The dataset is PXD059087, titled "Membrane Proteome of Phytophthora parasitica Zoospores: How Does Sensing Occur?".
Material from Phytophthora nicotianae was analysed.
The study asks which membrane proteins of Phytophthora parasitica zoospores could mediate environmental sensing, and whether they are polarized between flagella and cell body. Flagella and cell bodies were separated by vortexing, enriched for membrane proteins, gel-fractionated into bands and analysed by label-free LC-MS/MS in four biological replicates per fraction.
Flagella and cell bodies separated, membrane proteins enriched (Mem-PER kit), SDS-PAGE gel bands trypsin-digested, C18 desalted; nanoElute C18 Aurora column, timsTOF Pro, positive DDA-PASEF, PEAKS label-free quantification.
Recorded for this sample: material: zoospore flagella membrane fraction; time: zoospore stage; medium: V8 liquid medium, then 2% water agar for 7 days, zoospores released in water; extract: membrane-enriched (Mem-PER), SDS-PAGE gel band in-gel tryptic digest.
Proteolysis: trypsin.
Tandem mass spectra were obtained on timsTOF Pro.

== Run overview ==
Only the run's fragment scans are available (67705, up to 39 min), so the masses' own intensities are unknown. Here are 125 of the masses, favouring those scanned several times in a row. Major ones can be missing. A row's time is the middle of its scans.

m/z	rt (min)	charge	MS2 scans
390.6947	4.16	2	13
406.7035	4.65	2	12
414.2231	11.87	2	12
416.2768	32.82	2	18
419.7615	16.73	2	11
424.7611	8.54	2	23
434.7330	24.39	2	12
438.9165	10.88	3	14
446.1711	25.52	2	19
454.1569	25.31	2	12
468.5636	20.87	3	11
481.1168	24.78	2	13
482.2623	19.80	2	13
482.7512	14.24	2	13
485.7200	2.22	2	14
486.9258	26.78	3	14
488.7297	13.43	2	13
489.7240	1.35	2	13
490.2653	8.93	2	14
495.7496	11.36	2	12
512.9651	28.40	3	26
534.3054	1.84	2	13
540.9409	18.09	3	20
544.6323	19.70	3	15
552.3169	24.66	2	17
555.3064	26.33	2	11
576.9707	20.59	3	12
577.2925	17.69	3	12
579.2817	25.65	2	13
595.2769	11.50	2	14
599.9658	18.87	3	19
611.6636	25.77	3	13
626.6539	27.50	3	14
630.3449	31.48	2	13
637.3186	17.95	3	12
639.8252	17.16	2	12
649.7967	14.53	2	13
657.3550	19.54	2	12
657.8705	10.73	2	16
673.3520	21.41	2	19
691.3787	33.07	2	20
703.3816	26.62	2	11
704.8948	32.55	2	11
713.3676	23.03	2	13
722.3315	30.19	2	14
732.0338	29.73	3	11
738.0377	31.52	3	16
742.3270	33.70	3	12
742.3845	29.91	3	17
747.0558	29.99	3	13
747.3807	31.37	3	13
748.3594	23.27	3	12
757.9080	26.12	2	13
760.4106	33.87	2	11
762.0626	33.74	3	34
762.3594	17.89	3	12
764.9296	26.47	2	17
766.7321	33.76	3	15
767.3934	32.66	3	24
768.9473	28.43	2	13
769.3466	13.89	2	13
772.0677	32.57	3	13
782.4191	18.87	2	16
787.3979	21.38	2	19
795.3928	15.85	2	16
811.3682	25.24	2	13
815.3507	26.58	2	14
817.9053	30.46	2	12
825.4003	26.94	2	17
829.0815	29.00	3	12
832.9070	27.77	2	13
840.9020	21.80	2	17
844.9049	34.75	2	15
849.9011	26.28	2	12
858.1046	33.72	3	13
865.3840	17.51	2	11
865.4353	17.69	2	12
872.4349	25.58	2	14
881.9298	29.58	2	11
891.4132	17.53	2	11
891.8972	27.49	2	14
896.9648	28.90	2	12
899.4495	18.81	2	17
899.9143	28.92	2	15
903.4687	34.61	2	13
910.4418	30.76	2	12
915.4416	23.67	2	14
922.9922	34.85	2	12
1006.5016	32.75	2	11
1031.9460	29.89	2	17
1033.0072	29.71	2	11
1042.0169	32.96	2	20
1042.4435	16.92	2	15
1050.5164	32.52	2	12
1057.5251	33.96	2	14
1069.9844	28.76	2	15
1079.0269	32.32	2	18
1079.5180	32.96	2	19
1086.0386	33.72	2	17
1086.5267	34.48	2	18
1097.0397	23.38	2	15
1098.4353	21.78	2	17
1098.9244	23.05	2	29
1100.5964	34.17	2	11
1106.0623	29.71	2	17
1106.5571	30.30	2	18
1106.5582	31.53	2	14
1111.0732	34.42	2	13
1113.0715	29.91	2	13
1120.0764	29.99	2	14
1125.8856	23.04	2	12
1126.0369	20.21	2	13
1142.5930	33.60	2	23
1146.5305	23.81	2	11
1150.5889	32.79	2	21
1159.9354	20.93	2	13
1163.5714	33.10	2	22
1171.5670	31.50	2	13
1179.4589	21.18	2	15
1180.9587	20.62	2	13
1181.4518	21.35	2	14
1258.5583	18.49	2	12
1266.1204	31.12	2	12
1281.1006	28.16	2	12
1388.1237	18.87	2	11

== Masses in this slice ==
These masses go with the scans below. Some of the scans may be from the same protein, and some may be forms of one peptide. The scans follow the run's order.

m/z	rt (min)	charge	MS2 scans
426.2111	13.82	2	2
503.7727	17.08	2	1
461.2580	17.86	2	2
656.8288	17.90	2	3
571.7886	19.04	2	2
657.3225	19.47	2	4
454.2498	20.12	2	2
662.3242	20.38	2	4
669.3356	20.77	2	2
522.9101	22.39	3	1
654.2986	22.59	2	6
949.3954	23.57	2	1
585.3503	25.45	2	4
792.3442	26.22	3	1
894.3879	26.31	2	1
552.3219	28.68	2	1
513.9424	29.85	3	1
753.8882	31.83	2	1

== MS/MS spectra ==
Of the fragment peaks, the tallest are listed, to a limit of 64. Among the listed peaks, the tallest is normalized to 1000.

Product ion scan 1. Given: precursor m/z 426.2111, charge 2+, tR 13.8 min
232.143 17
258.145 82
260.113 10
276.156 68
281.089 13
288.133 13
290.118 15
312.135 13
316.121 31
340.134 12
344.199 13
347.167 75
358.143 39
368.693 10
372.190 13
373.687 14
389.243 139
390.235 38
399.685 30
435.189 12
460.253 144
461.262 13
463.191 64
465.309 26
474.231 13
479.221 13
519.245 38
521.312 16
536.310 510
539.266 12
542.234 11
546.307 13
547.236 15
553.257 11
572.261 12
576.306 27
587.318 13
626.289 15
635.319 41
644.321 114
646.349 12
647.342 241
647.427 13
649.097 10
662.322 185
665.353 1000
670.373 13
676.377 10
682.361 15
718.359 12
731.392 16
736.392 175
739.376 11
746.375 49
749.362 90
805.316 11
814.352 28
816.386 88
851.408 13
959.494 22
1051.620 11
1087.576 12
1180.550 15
Assignments:
- y2 +EK, 276.156
- y3 +I, 389.243
- y4 +F, 536.310
- y5 +E, 665.353
- y6 +A, 736.392
- y6(2+), 368.693
- b4, 463.191
- y2-H2O, 258.145
- y5-H2O, 647.342
- a4, 435.189
- EFIE internal, 519.245
Best hit: DAEFIEK, 99%
Source protein: Argininosuccinate synthase (AM588_10002006, A0A0W8CZD1)

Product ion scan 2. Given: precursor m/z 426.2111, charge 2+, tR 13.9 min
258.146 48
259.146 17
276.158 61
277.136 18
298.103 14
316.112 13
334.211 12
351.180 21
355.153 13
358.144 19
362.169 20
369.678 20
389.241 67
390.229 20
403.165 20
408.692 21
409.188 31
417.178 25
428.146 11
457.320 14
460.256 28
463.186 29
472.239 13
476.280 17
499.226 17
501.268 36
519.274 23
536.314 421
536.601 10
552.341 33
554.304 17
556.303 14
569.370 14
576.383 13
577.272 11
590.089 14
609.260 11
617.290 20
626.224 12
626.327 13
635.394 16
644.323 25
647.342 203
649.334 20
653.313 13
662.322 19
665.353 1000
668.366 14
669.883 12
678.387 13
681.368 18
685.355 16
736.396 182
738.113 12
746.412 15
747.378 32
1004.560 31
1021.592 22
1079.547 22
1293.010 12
Same precursor as scan 1 and at about the same time. The peaks in common include scan 1's b4, y2, y3, y4, y5 and y6.
Assignments:
- y2 +EK, 276.158
- y3 +I, 389.241
- y4 +F, 536.314
- y5 +E, 665.353
- y6 +A, 736.396
- b3 +DAE, 316.112
- b4 +F, 463.186
- y2-H2O, 258.146
- y4-NH3, 519.274
- y5-H2O, 647.342
- b3-H2O, 298.103
Best hit: DAEFIEK, 90%
Source protein: Argininosuccinate synthase (AM588_10002006, A0A0W8CZD1)

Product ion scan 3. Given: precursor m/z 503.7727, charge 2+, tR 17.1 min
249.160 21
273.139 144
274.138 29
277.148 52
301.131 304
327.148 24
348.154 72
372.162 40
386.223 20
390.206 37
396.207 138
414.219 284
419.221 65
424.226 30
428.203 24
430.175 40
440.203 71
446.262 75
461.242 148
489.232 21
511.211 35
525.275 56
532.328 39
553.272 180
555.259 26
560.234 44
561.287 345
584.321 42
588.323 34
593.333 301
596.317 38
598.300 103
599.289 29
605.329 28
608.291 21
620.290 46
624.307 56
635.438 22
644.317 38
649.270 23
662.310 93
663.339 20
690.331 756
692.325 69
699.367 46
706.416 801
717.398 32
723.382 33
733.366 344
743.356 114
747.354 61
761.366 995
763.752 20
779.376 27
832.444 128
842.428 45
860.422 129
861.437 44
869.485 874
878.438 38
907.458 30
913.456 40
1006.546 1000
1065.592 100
Assignments:
- y4, 446.262
- y5 +F, 593.333
- y6 +I, 706.416
- y7 +Y, 869.485
- b2 +HY, 301.131
- b3 +I, 414.219
- b4 +F, 561.287
- b5 +E, 690.331
- b6 +A, 761.366
- b7 +V, 860.422
- b3-H2O, 396.207
- b6-H2O, 743.356
- b7-H2O, 842.428
- a2, 273.139
- a3, 386.223
- a6, 733.366
- a7, 832.444
- precursor, 1006.546
- IFE internal, 390.206
- YIF internal, 424.226
- IFEA internal, 461.242
- YIFE internal, 553.272
Best hit: HYIFEAVK, 99%
Source protein: Argininosuccinate synthase (AM588_10002006, A0A0W8CZD1)

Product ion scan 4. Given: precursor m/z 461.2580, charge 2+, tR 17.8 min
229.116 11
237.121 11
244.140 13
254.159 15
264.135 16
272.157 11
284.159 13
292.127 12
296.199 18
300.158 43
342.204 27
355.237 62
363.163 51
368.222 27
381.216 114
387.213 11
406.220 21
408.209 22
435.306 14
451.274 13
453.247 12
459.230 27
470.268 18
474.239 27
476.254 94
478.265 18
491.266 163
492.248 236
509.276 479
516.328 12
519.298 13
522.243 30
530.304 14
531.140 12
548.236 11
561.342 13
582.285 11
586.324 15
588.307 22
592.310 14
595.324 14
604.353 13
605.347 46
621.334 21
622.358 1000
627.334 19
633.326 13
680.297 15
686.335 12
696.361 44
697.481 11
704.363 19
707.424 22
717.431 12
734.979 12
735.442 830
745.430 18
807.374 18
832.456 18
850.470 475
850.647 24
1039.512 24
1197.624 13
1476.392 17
Assignments:
- y3 +YAK, 381.216
- y4 +Q, 509.276
- y5 +I, 622.358
- y6 +L, 735.442
- y6(2+), 368.222
- y7 +D, 850.470
- b3 +ADL, 300.158
- b6 +IQY, 704.363
- y4-H2O, 491.266
- y4-NH3, 492.248
- y7-H2O, 832.456
- a3, 272.157
- DLI internal, 342.204
- LIQ internal, 355.237
- IQYA internal, 476.254
Best hit: ADLIQYAK, 99%
Source protein: Argininosuccinate synthase (AM588_10002006, A0A0W8CZD1)

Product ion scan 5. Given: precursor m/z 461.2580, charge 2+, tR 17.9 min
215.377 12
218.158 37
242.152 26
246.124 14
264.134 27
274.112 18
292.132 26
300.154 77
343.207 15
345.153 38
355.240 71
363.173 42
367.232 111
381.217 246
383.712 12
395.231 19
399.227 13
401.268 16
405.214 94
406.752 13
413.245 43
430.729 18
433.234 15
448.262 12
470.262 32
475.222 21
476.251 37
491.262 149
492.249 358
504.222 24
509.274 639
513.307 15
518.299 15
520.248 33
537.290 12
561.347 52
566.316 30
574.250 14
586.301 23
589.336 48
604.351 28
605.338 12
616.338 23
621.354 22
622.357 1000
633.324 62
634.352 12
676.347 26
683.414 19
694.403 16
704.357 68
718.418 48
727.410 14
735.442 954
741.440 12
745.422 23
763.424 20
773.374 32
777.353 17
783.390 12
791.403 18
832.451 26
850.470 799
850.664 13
Same precursor as scan 4 and at about the same time. Recurring here: scan 4's b3, b6, y3, y4, y5, y6 and y7.
Assignments:
- y3 +YAK, 381.217
- y4 +Q, 509.274
- y5 +I, 622.357
- y6 +L, 735.442
- y7 +D, 850.470
- b3 +ADL, 300.154
- b4 +I, 413.245
- b6 +QY, 704.357
- y4-H2O, 491.262
- y4-NH3, 492.249
- y5-NH3, 605.338
- y6-NH3, 718.418
- y7-H2O, 832.451
- b4-H2O, 395.231
- IQ internal, 242.152
- QY-CO internal, 264.134
- QY internal, 292.132
- IQY internal, 405.214
- DLIQ internal, 470.262
- IQYA internal, 476.251
- LIQY internal, 518.299
Best hit: ADLIQYAK, 99%
Source protein: Argininosuccinate synthase (AM588_10002006, A0A0W8CZD1)

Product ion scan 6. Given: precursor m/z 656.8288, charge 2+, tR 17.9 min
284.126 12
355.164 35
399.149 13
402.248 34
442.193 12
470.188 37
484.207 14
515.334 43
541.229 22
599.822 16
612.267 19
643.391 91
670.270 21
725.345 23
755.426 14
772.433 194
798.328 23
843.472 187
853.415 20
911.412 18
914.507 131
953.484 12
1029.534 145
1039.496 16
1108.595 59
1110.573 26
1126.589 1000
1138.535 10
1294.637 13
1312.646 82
Assignments:
- y3 +QVR, 402.248
- y4 +I, 515.334
- y5 +Q, 643.391
- y6 +E, 772.433
- y7 +A, 843.472
- y8 +A, 914.507
- y9 +D, 1029.534
- y10 +P, 1126.589
- b3 +DAP, 284.126
- b4 +D, 399.149
- b5 +A, 470.188
- b6 +A, 541.229
- b7 +E, 670.270
- b8 +Q, 798.328
- b9 +I, 911.412
- b11 +QV, 1138.535
- a5, 442.193
- precursor, 1312.646
- APDA internal, 355.164
- PDAAE internal, 484.207
- PDAAEQ internal, 612.267
Best hit: DAPDAAEQIQVR, 99%
Source protein: Argininosuccinate synthase (AM588_10002006, A0A0W8CZD1)

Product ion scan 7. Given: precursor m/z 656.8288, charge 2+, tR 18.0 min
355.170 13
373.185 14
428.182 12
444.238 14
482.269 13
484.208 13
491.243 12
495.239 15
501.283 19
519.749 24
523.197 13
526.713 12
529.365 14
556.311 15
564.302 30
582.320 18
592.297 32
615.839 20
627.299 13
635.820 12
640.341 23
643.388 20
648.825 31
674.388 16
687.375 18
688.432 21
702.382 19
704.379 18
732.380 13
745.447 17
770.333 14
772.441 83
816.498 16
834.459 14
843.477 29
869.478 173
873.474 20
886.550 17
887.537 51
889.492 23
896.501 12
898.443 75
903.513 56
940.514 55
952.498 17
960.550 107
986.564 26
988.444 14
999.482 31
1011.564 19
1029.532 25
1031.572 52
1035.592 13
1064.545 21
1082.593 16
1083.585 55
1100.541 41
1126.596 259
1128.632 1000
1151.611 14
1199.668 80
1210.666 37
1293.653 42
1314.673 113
Same precursor as scan 6 and at about the same time. Recurring here: scan 6's y5, y6, y7, y9 and y10.
Assignments:
- y5, 643.388
- y6 +E, 772.441
- y7 +A, 843.477
- y9 +DA, 1029.532
- y10 +P, 1126.596
- y8-H2O, 896.501
Best hit: DAPDAAEQIQVR, 90%
Source protein: Argininosuccinate synthase (AM588_10002006, A0A0W8CZD1)

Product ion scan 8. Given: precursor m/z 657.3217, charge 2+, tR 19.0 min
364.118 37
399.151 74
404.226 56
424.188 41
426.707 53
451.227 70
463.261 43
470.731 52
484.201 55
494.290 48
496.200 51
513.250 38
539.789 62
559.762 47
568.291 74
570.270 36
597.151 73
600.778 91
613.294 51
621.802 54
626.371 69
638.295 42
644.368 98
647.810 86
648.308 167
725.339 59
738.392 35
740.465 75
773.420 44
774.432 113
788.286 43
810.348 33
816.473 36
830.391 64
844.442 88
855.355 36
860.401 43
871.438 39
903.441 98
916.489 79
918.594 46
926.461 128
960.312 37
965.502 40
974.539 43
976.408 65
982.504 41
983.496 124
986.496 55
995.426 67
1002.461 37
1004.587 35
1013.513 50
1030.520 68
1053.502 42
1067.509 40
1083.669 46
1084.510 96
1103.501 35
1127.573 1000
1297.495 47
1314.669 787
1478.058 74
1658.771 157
Relative to scan 6, the neutral mass is about 0.99 Da heavier. The peaks in common include that scan's b4. Shifted by that mass: scan 6's y5 to 644.368, y6 to 773.420, y7 to 844.442, y9 to 1030.520, y10 to 1127.573.
Assignments:
- y5, 644.368
- y6 +E, 773.420
- y7 +A, 844.442
- y9 +DA, 1030.520
- y10 +P, 1127.573
- b4, 399.151
- precursor-H2O(2+), 648.308
- PDAAE internal, 484.201
Best hit: DAPDAAEQ[Deamidated]IQVR, 50%; or DAPDAAEQIQ[Deamidated]VR, 45%
These differ only in where the modification sits.
Source protein: Argininosuccinate synthase (AM588_10002006, A0A0W8CZD1)

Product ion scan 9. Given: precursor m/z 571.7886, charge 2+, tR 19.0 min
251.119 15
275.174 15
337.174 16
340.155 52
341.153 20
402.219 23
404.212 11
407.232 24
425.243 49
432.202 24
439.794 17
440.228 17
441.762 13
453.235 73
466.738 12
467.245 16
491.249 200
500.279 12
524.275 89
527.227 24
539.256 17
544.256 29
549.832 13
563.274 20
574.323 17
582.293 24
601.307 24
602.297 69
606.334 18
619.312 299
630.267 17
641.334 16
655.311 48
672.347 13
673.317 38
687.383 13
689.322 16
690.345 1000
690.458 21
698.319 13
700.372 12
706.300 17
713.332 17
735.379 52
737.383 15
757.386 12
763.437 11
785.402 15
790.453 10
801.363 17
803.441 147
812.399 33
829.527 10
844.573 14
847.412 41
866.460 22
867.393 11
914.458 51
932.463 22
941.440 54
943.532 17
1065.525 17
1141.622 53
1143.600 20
Assignments:
- y3 +GAK, 275.174
- y4 +E, 404.212
- y5 +S, 491.249
- y6 +Q, 619.312
- y7 +A, 690.345
- y8 +I, 803.441
- y8(2+), 402.219
- y9 +E, 932.463
- y9(2+), 466.738
- b3 +[Gln->pyro-Glu]-QVE, 340.155
- b4 +I, 453.235
- b5 +A, 524.275
- y6-H2O, 601.307
- y7-H2O, 672.347
- y7-NH3, 673.317
- y8-H2O, 785.402
- y9-H2O, 914.458
- a4, 425.243
- precursor-NH3(2+), 563.274
Best hit: [Gln->pyro-Glu]-QVEIAQSEGAK, 99%
Source protein: Argininosuccinate synthase (AM588_10002006, A0A0W8CZD1)

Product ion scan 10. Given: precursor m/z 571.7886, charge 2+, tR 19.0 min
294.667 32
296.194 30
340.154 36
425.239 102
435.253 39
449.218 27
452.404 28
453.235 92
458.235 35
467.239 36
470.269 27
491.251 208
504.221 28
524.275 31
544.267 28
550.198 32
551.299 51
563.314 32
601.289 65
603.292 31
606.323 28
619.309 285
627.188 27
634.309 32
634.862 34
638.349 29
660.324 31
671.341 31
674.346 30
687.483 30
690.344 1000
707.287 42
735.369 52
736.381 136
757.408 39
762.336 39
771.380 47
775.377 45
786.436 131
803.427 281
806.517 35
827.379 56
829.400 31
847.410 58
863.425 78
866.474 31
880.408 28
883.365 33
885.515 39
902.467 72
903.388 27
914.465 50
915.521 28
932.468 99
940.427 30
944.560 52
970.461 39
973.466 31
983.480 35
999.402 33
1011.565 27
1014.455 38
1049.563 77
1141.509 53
Same precursor as scan 9 and at about the same time. Shared peaks include that scan's b3, b4, b5, y5, y6, y7, y8 and y9.
Assignments:
- y5, 491.251
- y6 +Q, 619.309
- y7 +A, 690.344
- y8 +I, 803.427
- y9 +E, 932.468
- b3 +[Gln->pyro-Glu]-QVE, 340.154
- b4 +I, 453.235
- b5 +A, 524.275
- y6-H2O, 601.289
- y9-H2O, 914.465
- y9-NH3(2+), 458.235
- b6-H2O, 634.309
- a4, 425.239
Best hit: [Gln->pyro-Glu]-QVEIAQSEGAK, 99%
Source protein: Argininosuccinate synthase (AM588_10002006, A0A0W8CZD1)

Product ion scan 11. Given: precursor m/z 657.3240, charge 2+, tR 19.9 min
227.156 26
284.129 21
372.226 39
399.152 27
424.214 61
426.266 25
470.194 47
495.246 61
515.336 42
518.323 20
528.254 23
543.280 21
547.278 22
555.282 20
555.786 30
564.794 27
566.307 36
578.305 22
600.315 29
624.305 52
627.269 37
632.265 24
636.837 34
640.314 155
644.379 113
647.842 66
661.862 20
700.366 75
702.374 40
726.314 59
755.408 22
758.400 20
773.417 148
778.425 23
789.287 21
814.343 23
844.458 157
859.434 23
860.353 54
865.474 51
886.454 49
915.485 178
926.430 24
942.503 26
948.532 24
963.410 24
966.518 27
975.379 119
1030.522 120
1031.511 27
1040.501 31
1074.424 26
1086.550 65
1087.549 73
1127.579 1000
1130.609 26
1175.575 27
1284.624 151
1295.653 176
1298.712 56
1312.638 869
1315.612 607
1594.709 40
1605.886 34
Against scan 6, the neutral mass is about 0.99 Da heavier. The peaks in common include scan 6's b3, b4, b5 and y4. Moved by the same mass: scan 6's y5 to 644.379, y6 to 773.417, y7 to 844.458, y8 to 915.485, y9 to 1030.522.
Assignments:
- y4, 515.336
- y5 +Q[Deamidated], 644.379
- y6 +E, 773.417
- y7 +A, 844.458
- y8 +A, 915.485
- y9 +D, 1030.522
- y10 +P, 1127.579
- b3 +DAP, 284.129
- b4 +D, 399.152
- b5 +A, 470.194
- y6-H2O, 755.408
- y10-H2O(2+), 555.282
- y10-NH3(2+), 555.786
Best hit: DAPDAAEQ[Deamidated]IQVR, 98%
Source protein: Argininosuccinate synthase (AM588_10002006, A0A0W8CZD1)

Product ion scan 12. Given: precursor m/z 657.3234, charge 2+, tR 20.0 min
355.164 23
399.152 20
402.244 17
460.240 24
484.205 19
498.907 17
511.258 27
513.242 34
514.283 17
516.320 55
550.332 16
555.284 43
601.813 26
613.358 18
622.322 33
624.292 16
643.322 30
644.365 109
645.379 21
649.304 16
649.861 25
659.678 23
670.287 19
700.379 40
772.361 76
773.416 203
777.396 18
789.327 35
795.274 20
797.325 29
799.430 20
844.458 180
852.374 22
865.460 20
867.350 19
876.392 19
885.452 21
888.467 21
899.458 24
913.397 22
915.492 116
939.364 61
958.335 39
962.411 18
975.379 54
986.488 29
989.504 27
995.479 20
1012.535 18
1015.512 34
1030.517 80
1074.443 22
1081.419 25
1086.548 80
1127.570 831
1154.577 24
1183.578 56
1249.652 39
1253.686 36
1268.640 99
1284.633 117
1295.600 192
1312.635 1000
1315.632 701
Same precursor as scan 11 and at about the same time. A modification may sit on another residue here, which would move the fragments between the two sites. The peaks in common include that scan's b4, y6, y7, y8, y9 and y10.
Assignments:
- y4, 516.320
- y6 +EQ, 773.416
- y7 +A, 844.458
- y8 +A, 915.492
- y9 +D, 1030.517
- y10 +P, 1127.570
- b4, 399.152
- y10-H2O(2+), 555.284
- APDA internal, 355.164
- PDAAE internal, 484.205
Best hit: DAPDAAEQIQ[Deamidated]VR, 55%; or DAPDAAEQ[Deamidated]IQVR, 30%; or anything else, 15%
These differ only in where the modification sits.
Source protein: Argininosuccinate synthase (AM588_10002006, A0A0W8CZD1)

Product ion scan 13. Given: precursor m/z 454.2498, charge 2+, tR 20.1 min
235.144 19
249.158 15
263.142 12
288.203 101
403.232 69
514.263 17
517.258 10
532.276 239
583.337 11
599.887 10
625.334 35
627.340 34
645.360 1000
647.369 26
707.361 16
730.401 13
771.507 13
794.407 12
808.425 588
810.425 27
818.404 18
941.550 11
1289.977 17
Assignments:
- y2 +LR, 288.203
- y3 +D, 403.232
- y4 +E, 532.276
- y5 +I, 645.360
- y6 +Y, 808.425
- b2 +VY, 263.142
- y4-H2O, 514.263
- a2, 235.144
Best hit: VYIEDLR, 99%
Source protein: Argininosuccinate synthase (AM588_10002006, A0A0W8CZD1)

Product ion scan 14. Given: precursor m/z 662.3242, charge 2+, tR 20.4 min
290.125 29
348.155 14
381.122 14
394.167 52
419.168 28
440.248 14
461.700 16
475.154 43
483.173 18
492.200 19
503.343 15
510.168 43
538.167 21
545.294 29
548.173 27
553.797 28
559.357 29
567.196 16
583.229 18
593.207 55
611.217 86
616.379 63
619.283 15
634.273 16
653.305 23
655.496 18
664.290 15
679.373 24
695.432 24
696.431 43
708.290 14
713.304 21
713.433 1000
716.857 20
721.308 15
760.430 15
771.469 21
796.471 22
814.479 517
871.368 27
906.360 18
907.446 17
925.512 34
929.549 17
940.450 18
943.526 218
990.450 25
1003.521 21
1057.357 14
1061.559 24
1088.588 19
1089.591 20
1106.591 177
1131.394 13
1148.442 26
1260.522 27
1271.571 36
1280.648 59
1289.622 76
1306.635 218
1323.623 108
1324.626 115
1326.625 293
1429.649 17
Assignments:
- y5, 559.357
- y6 +G, 616.379
- y7 +P, 713.433
- y8 +T, 814.479
- y9 +E, 943.526
- y10 +Y, 1106.591
- y10(2+), 553.797
- b3 +GC[Carbamidomethyl]Y, 381.122
- b4 +E, 510.168
- b5 +T, 611.217
- y7-H2O, 695.432
- y8-H2O, 796.471
- y9-H2O, 925.512
- y10-H2O, 1088.588
- b5-H2O, 593.207
- y10-H2O iso1, 1089.591
Best hit: GC[Carbamidomethyl]YETPGGTILR, 99%
Source protein: Argininosuccinate synthase (AM588_10002006, A0A0W8CZD1)

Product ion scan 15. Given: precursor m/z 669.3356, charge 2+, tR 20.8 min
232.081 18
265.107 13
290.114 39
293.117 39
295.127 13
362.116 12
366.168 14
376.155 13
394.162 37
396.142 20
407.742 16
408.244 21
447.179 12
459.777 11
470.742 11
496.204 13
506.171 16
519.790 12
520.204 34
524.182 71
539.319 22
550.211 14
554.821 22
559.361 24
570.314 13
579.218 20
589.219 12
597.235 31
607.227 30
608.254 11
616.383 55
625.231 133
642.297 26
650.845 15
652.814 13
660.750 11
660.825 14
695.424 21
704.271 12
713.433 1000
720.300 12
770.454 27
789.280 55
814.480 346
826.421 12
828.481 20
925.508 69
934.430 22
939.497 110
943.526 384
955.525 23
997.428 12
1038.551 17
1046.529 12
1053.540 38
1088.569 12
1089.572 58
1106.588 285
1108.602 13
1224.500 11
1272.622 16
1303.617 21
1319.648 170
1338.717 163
Against scan 14, this peptide measures about 14.02 Da heavier. The peaks in common include scan 14's y5, y6, y7, y8, y9 and y10. Shifted by that mass: scan 14's b4 to 524.182, b5 to 625.231.
Assignments:
- y5, 559.361
- y6 +G, 616.383
- y7 +P, 713.433
- y8 +T, 814.480
- y8(2+), 407.742
- y9 +E, 943.526
- y10 +Y, 1106.588
- b4, 524.182
- b5 +T, 625.231
- y7-H2O, 695.424
- y9-H2O, 925.508
- y10-H2O, 1088.569
- y10-NH3, 1089.572
- b4-H2O, 506.171
- b5-H2O, 607.227
- b6-H2O, 704.271
- a5, 597.235
- precursor-NH3(2+), 660.825
- YE internal, 293.117
- YET internal, 394.162
- PGGTIL internal, 539.319
Best hit: GC[Propionamide]YETPGGTILR, 75%; or anything else, 25%
Source protein: Argininosuccinate synthase (AM588_10002006, A0A0W8CZD1), if the peptide is right

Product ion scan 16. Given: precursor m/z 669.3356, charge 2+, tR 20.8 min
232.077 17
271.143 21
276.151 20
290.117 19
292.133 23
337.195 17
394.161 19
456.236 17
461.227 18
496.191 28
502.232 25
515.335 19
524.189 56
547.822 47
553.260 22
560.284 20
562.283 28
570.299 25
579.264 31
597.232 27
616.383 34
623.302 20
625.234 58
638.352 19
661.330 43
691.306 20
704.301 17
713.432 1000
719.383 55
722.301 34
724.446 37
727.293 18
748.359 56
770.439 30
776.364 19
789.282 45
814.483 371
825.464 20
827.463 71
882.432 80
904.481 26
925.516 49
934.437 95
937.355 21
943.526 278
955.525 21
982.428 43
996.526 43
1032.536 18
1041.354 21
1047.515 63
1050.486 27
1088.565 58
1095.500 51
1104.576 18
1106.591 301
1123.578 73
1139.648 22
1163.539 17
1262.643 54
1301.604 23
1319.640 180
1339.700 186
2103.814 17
Relative to scan 14, the neutral mass is about 14.02 Da heavier. The peaks in common include scan 14's y6, y7, y8, y9 and y10. Moved by the same mass: scan 14's b4 to 524.189, b5 to 625.234.
Assignments:
- y6, 616.383
- y7 +P, 713.432
- y8 +T, 814.483
- y9 +E, 943.526
- y10 +Y, 1106.591
- b2 +GC[Propionamide], 232.077
- b4 +YE, 524.189
- b5 +T, 625.234
- b11, 1163.539
- y9-H2O, 925.516
- y10-H2O, 1088.565
- y11-H2O, 1262.643
- a4, 496.191
- YET internal, 394.161
Best hit: GC[Propionamide]YETPGGTILR, 75%; or anything else, 25%
Source protein: Argininosuccinate synthase (AM588_10002006, A0A0W8CZD1), if the peptide is right

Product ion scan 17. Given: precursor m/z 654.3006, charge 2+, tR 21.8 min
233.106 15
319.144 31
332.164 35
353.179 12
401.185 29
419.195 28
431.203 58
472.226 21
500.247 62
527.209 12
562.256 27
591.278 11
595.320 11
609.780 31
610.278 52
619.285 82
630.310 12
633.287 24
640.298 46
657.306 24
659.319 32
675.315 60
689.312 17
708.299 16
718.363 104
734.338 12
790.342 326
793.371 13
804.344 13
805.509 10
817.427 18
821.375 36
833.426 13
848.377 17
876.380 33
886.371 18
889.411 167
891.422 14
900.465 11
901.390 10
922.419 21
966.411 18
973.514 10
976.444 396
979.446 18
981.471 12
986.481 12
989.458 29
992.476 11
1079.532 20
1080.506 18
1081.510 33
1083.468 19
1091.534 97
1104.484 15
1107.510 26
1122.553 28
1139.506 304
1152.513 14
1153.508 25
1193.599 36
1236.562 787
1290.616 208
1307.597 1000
Assignments:
- y2 +YH, 319.144
- y5 +ENL, 675.315
- y6 +D, 790.342
- y7 +V, 889.411
- y8 +S, 976.444
- y9 +Y, 1139.506
- y10 +P, 1236.562
- b3 +APY, 332.164
- b4 +S, 419.195
- b6 +VD, 633.287
- b8 +EN, 876.380
- b9 +L, 989.458
- y5-H2O, 657.306
- y10-H2O(2+), 609.780
- b4-H2O, 401.185
- precursor, 1307.597
- PYSVD internal, 562.256
Best hit: APYSVDENLYH, 99%
Source protein: Argininosuccinate synthase (AM588_10002006, A0A0W8CZD1)

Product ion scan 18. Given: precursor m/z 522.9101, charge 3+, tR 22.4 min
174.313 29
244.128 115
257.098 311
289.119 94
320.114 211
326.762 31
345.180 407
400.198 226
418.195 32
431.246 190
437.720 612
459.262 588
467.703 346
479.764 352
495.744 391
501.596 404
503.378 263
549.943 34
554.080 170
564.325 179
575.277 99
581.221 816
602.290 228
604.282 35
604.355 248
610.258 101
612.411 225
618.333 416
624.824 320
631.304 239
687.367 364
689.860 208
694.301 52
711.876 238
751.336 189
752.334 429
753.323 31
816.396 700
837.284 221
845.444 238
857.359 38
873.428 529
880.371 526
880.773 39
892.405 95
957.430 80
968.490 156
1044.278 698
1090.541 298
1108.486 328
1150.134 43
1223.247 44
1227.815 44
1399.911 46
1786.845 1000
Assignments:
- y4, 581.221
- y5 +L, 694.301
- y6 +G, 751.336
- y7 +E, 880.371
- y9 +DL, 1108.486
- b6, 687.367
- b7 +E, 816.396
- b8 +G, 873.428
- y10-H2O(2+), 602.290
- b9-H2O, 968.490
Best hit: HAHLDLEGLC[Carbamidomethyl]MDR, 90%
Source protein: Argininosuccinate synthase (AM588_10002006, A0A0W8CZD1)

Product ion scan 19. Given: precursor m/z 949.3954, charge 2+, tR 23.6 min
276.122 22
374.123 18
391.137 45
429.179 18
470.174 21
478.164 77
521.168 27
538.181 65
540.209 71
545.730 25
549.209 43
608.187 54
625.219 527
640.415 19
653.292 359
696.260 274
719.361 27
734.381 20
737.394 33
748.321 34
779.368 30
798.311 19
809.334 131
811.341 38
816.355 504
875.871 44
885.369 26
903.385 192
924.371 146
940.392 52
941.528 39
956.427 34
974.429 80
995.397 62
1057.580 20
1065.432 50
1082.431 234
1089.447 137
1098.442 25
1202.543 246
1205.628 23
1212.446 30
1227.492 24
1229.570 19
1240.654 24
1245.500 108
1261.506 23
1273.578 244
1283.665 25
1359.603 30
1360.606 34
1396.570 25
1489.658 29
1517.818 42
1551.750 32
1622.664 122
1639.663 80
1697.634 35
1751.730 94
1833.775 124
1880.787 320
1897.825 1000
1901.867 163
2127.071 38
Assignments:
- y2 +QE, 276.122
- y4 +M[Oxidation]D, 538.181
- y5 +S, 625.219
- y6 +A, 696.260
- y7 +L, 809.334
- y8 +D, 924.371
- y9 +A, 995.397
- y10 +S, 1082.431
- y11 +Y, 1245.500
- b5, 540.209
- b6 +L, 653.292
- b7 +Y, 816.355
- b8 +S, 903.385
- b9 +A, 974.429
- b10 +D, 1089.447
- b11 +L, 1202.543
- b12 +A, 1273.578
- b13 +S, 1360.606
- b15 +M[Oxidation]D, 1622.664
- b16(2+) +Q, 875.871
- y3-NH3, 374.123
- y5-NH3, 608.187
- y11-H2O, 1227.492
- b8-H2O, 885.369
- b9-H2O, 956.427
- precursor-H2O(2+), 940.392
- SM[Oxidation]DQ internal, 478.164
Best hit: HSDEALYSADLASM[Oxidation]DQE, 99%
Source protein: Argininosuccinate synthase (AM588_10002006, A0A0W8CZD1)

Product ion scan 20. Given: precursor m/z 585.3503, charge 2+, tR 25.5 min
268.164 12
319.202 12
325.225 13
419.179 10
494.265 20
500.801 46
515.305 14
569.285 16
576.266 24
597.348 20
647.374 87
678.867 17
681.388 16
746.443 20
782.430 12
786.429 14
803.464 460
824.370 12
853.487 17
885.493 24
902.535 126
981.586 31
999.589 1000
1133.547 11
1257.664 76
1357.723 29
Assignments:
- y3 +TAK, 319.202
- y6 +TNL, 647.374
- y7 +V, 746.443
- y8 +G, 803.464
- y9 +V, 902.535
- y10 +P, 999.589
- b3 +GIP, 268.164
- y8-NH3, 786.429
- y10-H2O, 981.586
Best hit: GIPVGVTNLTAK, 99%
Source protein: Argininosuccinate synthase (AM588_10002006, A0A0W8CZD1)

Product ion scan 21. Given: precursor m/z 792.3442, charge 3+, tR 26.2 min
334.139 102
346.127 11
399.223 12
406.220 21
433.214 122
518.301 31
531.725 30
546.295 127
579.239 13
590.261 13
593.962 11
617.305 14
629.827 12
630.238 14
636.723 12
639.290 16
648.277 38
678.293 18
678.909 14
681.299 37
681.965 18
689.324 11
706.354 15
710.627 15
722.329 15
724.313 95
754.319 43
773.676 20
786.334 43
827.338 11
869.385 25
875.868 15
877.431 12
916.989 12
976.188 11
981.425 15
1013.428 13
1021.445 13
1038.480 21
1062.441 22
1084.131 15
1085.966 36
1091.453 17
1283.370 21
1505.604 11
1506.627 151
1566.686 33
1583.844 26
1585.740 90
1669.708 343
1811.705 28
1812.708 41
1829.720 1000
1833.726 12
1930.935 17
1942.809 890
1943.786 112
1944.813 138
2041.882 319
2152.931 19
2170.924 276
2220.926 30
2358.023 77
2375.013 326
Assignments:
- y9, 1062.441
- y9(2+), 531.725
- y13, 1506.627
- y14 +Y, 1669.708
- y15 +C[Carbamidomethyl], 1829.720
- y16 +I, 1942.809
- y17 +V, 2041.882
- y17(2+), 1021.445
- y17(3+), 681.299
- y18 +E, 2170.924
- y18(2+), 1085.966
- y18(3+), 724.313
- b3 +GFE, 334.139
- b4 +V, 433.214
- b5 +I, 546.295
- b7 +C[Carbamidomethyl]Y, 869.385
- y15-H2O, 1811.705
- y15-NH3, 1812.708
- y18-H2O, 2152.931
- a5, 518.301
- precursor-H2O(3+), 786.334
- precursor, 2375.013
Best hit: GFEVIC[Carbamidomethyl]YC[Carbamidomethyl]ANVGQHGEDYEK, 90%
Source protein: Argininosuccinate synthase (AM588_10002006, A0A0W8CZD1)

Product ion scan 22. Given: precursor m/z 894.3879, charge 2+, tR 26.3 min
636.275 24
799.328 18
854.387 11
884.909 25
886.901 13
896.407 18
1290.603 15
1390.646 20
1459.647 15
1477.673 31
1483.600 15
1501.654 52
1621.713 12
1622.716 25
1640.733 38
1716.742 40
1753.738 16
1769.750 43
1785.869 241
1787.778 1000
Assignments:
- y5, 636.275
- y6 +Y, 799.328
- y14, 1716.742
- b12, 1390.646
- b13 +S, 1477.673
- b14 +Y, 1640.733
- b13-H2O, 1459.647
- b14-H2O, 1622.716
Best hit: APYSVDENLYHTSYE, 90%
Source protein: Argininosuccinate synthase (AM588_10002006, A0A0W8CZD1)

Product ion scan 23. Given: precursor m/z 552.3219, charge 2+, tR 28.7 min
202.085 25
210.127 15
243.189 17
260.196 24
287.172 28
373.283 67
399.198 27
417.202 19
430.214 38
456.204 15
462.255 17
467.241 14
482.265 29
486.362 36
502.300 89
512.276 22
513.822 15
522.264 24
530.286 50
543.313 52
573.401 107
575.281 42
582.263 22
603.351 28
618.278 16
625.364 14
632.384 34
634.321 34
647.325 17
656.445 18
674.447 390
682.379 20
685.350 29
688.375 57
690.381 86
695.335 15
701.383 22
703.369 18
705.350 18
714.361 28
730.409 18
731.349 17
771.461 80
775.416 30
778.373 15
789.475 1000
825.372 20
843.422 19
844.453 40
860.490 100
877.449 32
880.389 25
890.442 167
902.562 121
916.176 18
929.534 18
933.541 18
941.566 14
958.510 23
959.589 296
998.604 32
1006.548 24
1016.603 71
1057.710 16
Assignments:
- y2 +LK, 260.196
- y3 +I, 373.283
- y4 +I, 486.362
- y5 +S, 573.401
- y6 +T, 674.447
- y7 +D, 789.475
- y8 +L, 902.562
- y9 +G, 959.589
- y10 +G, 1016.603
- b3 +SGG, 202.085
- b7, 618.278
- b8 +I, 731.349
- b9 +I, 844.453
- y6-H2O, 656.445
- y7-H2O, 771.461
- y9-H2O, 941.566
- y10-H2O, 998.604
- a8, 703.369
- precursor-H2O(2+), 543.313
- LDTS internal, 417.202
Best hit: SGGLDTSIILK, 99%
Source protein: Argininosuccinate synthase (AM588_10002006, A0A0W8CZD1)

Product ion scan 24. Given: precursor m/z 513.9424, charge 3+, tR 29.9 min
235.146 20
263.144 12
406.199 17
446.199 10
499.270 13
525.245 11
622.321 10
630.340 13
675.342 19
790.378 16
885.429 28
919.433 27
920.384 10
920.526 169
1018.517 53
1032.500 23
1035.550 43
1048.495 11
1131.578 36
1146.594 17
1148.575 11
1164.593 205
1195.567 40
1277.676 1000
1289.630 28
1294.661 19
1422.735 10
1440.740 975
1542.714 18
Compared with scan 13, this peptide measures about 632.32 Da heavier. Moved by the same mass: scan 13's y2 to 920.526 (y7 here), y3 to 1035.550 (y8 here), y4 to 1164.593 (y9 here), y5 to 1277.676 (y10 here), y6 to 1440.740 (y11 here).
Assignments:
- y7, 920.526
- y8 +D, 1035.550
- y9 +E, 1164.593
- y10 +I, 1277.676
- y11 +Y, 1440.740
- b8, 1018.517
- y10-H2O(2+), 630.340
- y11-H2O, 1422.735
- a2, 235.146
- YIE internal, 406.199
Best hit: VYIEDLREEFVK, 99%
Source protein: Argininosuccinate synthase (AM588_10002006, A0A0W8CZD1)

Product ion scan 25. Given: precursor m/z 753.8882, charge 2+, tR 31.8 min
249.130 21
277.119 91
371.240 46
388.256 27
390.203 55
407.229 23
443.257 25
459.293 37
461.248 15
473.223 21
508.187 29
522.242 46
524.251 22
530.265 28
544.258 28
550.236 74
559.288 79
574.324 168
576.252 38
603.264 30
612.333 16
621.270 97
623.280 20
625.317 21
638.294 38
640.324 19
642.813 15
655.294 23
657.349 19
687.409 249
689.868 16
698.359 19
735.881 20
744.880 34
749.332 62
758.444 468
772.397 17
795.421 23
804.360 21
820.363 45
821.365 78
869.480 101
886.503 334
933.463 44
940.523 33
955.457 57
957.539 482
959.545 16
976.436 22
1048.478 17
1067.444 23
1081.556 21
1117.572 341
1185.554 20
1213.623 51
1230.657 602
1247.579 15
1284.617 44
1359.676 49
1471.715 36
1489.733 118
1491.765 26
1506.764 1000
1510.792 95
Assignments:
- y3 +QLK, 388.256
- y4 +A, 459.293
- y5 +D, 574.324
- y6 +L, 687.409
- y7 +A, 758.444
- y8 +Q, 886.503
- y9 +A, 957.539
- y10 +C[Carbamidomethyl], 1117.572
- y10(2+), 559.288
- y11 +L, 1230.657
- b2 +FE, 277.119
- b3 +L, 390.203
- b4 +C[Carbamidomethyl], 550.236
- b5 +A, 621.270
- b6 +Q, 749.332
- b7 +A, 820.363
- b8 +L, 933.463
- b9 +D, 1048.478
- b11 +AQ, 1247.579
- y8-NH3, 869.480
- y9-NH3, 940.523
- y11-NH3, 1213.623
- b5-H2O, 603.264
- a4, 522.242
- precursor-H2O(2+), 744.880
- precursor, 1506.764
- LC[Carbamidomethyl]AQ internal, 473.223
Best hit: FELC[Carbamidomethyl]AQALDAQLK, 99%
Source protein: Argininosuccinate synthase (AM588_10002006, A0A0W8CZD1)

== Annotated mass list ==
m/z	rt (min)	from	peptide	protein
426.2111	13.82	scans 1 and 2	DAEFIEK	Argininosuccinate synthase (A0A0W8CZD1)
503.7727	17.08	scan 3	HYIFEAVK	Argininosuccinate synthase (A0A0W8CZD1)
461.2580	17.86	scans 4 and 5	ADLIQYAK	Argininosuccinate synthase (A0A0W8CZD1)
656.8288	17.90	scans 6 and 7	DAPDAAEQIQVR	Argininosuccinate synthase (A0A0W8CZD1)
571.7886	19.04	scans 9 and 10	[Gln->pyro-Glu]-QVEIAQSEGAK	Argininosuccinate synthase (A0A0W8CZD1)
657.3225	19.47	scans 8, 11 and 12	DAPDAAEQ[Deamidated]IQVR	Argininosuccinate synthase (A0A0W8CZD1)
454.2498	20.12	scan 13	VYIEDLR	Argininosuccinate synthase (A0A0W8CZD1)
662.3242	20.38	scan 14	GC[Carbamidomethyl]YETPGGTILR	Argininosuccinate synthase (A0A0W8CZD1)
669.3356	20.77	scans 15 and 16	GC[Propionamide]YETPGGTILR (uncertain)	Argininosuccinate synthase (A0A0W8CZD1), if the peptide is right
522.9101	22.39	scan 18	HAHLDLEGLC[Carbamidomethyl]MDR	Argininosuccinate synthase (A0A0W8CZD1)
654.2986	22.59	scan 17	APYSVDENLYH	Argininosuccinate synthase (A0A0W8CZD1)
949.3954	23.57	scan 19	HSDEALYSADLASM[Oxidation]DQE	Argininosuccinate synthase (A0A0W8CZD1)
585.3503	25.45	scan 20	GIPVGVTNLTAK	Argininosuccinate synthase (A0A0W8CZD1)
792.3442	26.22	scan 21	GFEVIC[Carbamidomethyl]YC[Carbamidomethyl]ANVGQHGEDYEK	Argininosuccinate synthase (A0A0W8CZD1)
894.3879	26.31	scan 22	APYSVDENLYHTSYE	Argininosuccinate synthase (A0A0W8CZD1)
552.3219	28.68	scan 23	SGGLDTSIILK	Argininosuccinate synthase (A0A0W8CZD1)
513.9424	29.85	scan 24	VYIEDLREEFVK	Argininosuccinate synthase (A0A0W8CZD1)
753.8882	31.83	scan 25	FELC[Carbamidomethyl]AQALDAQLK	Argininosuccinate synthase (A0A0W8CZD1)

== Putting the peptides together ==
- Scans 1, 2, 3, 4, 5, 6, 7, 8, 9, 10, 11, 12, 13, 14, 17, 18, 19, 20, 21, 22, 23, 24 and 25: 16 peptides of Argininosuccinate synthase (AM588_10002006, A0A0W8CZD1). These scans cover residues 16-26, 32-51, 64-83, 107-117, 133-145, 152-158, 163-170, 182-196, 220-231, 235-246, 286-310 and 370-386 of its 565 residues. Scans 15 and 16 may belong here too.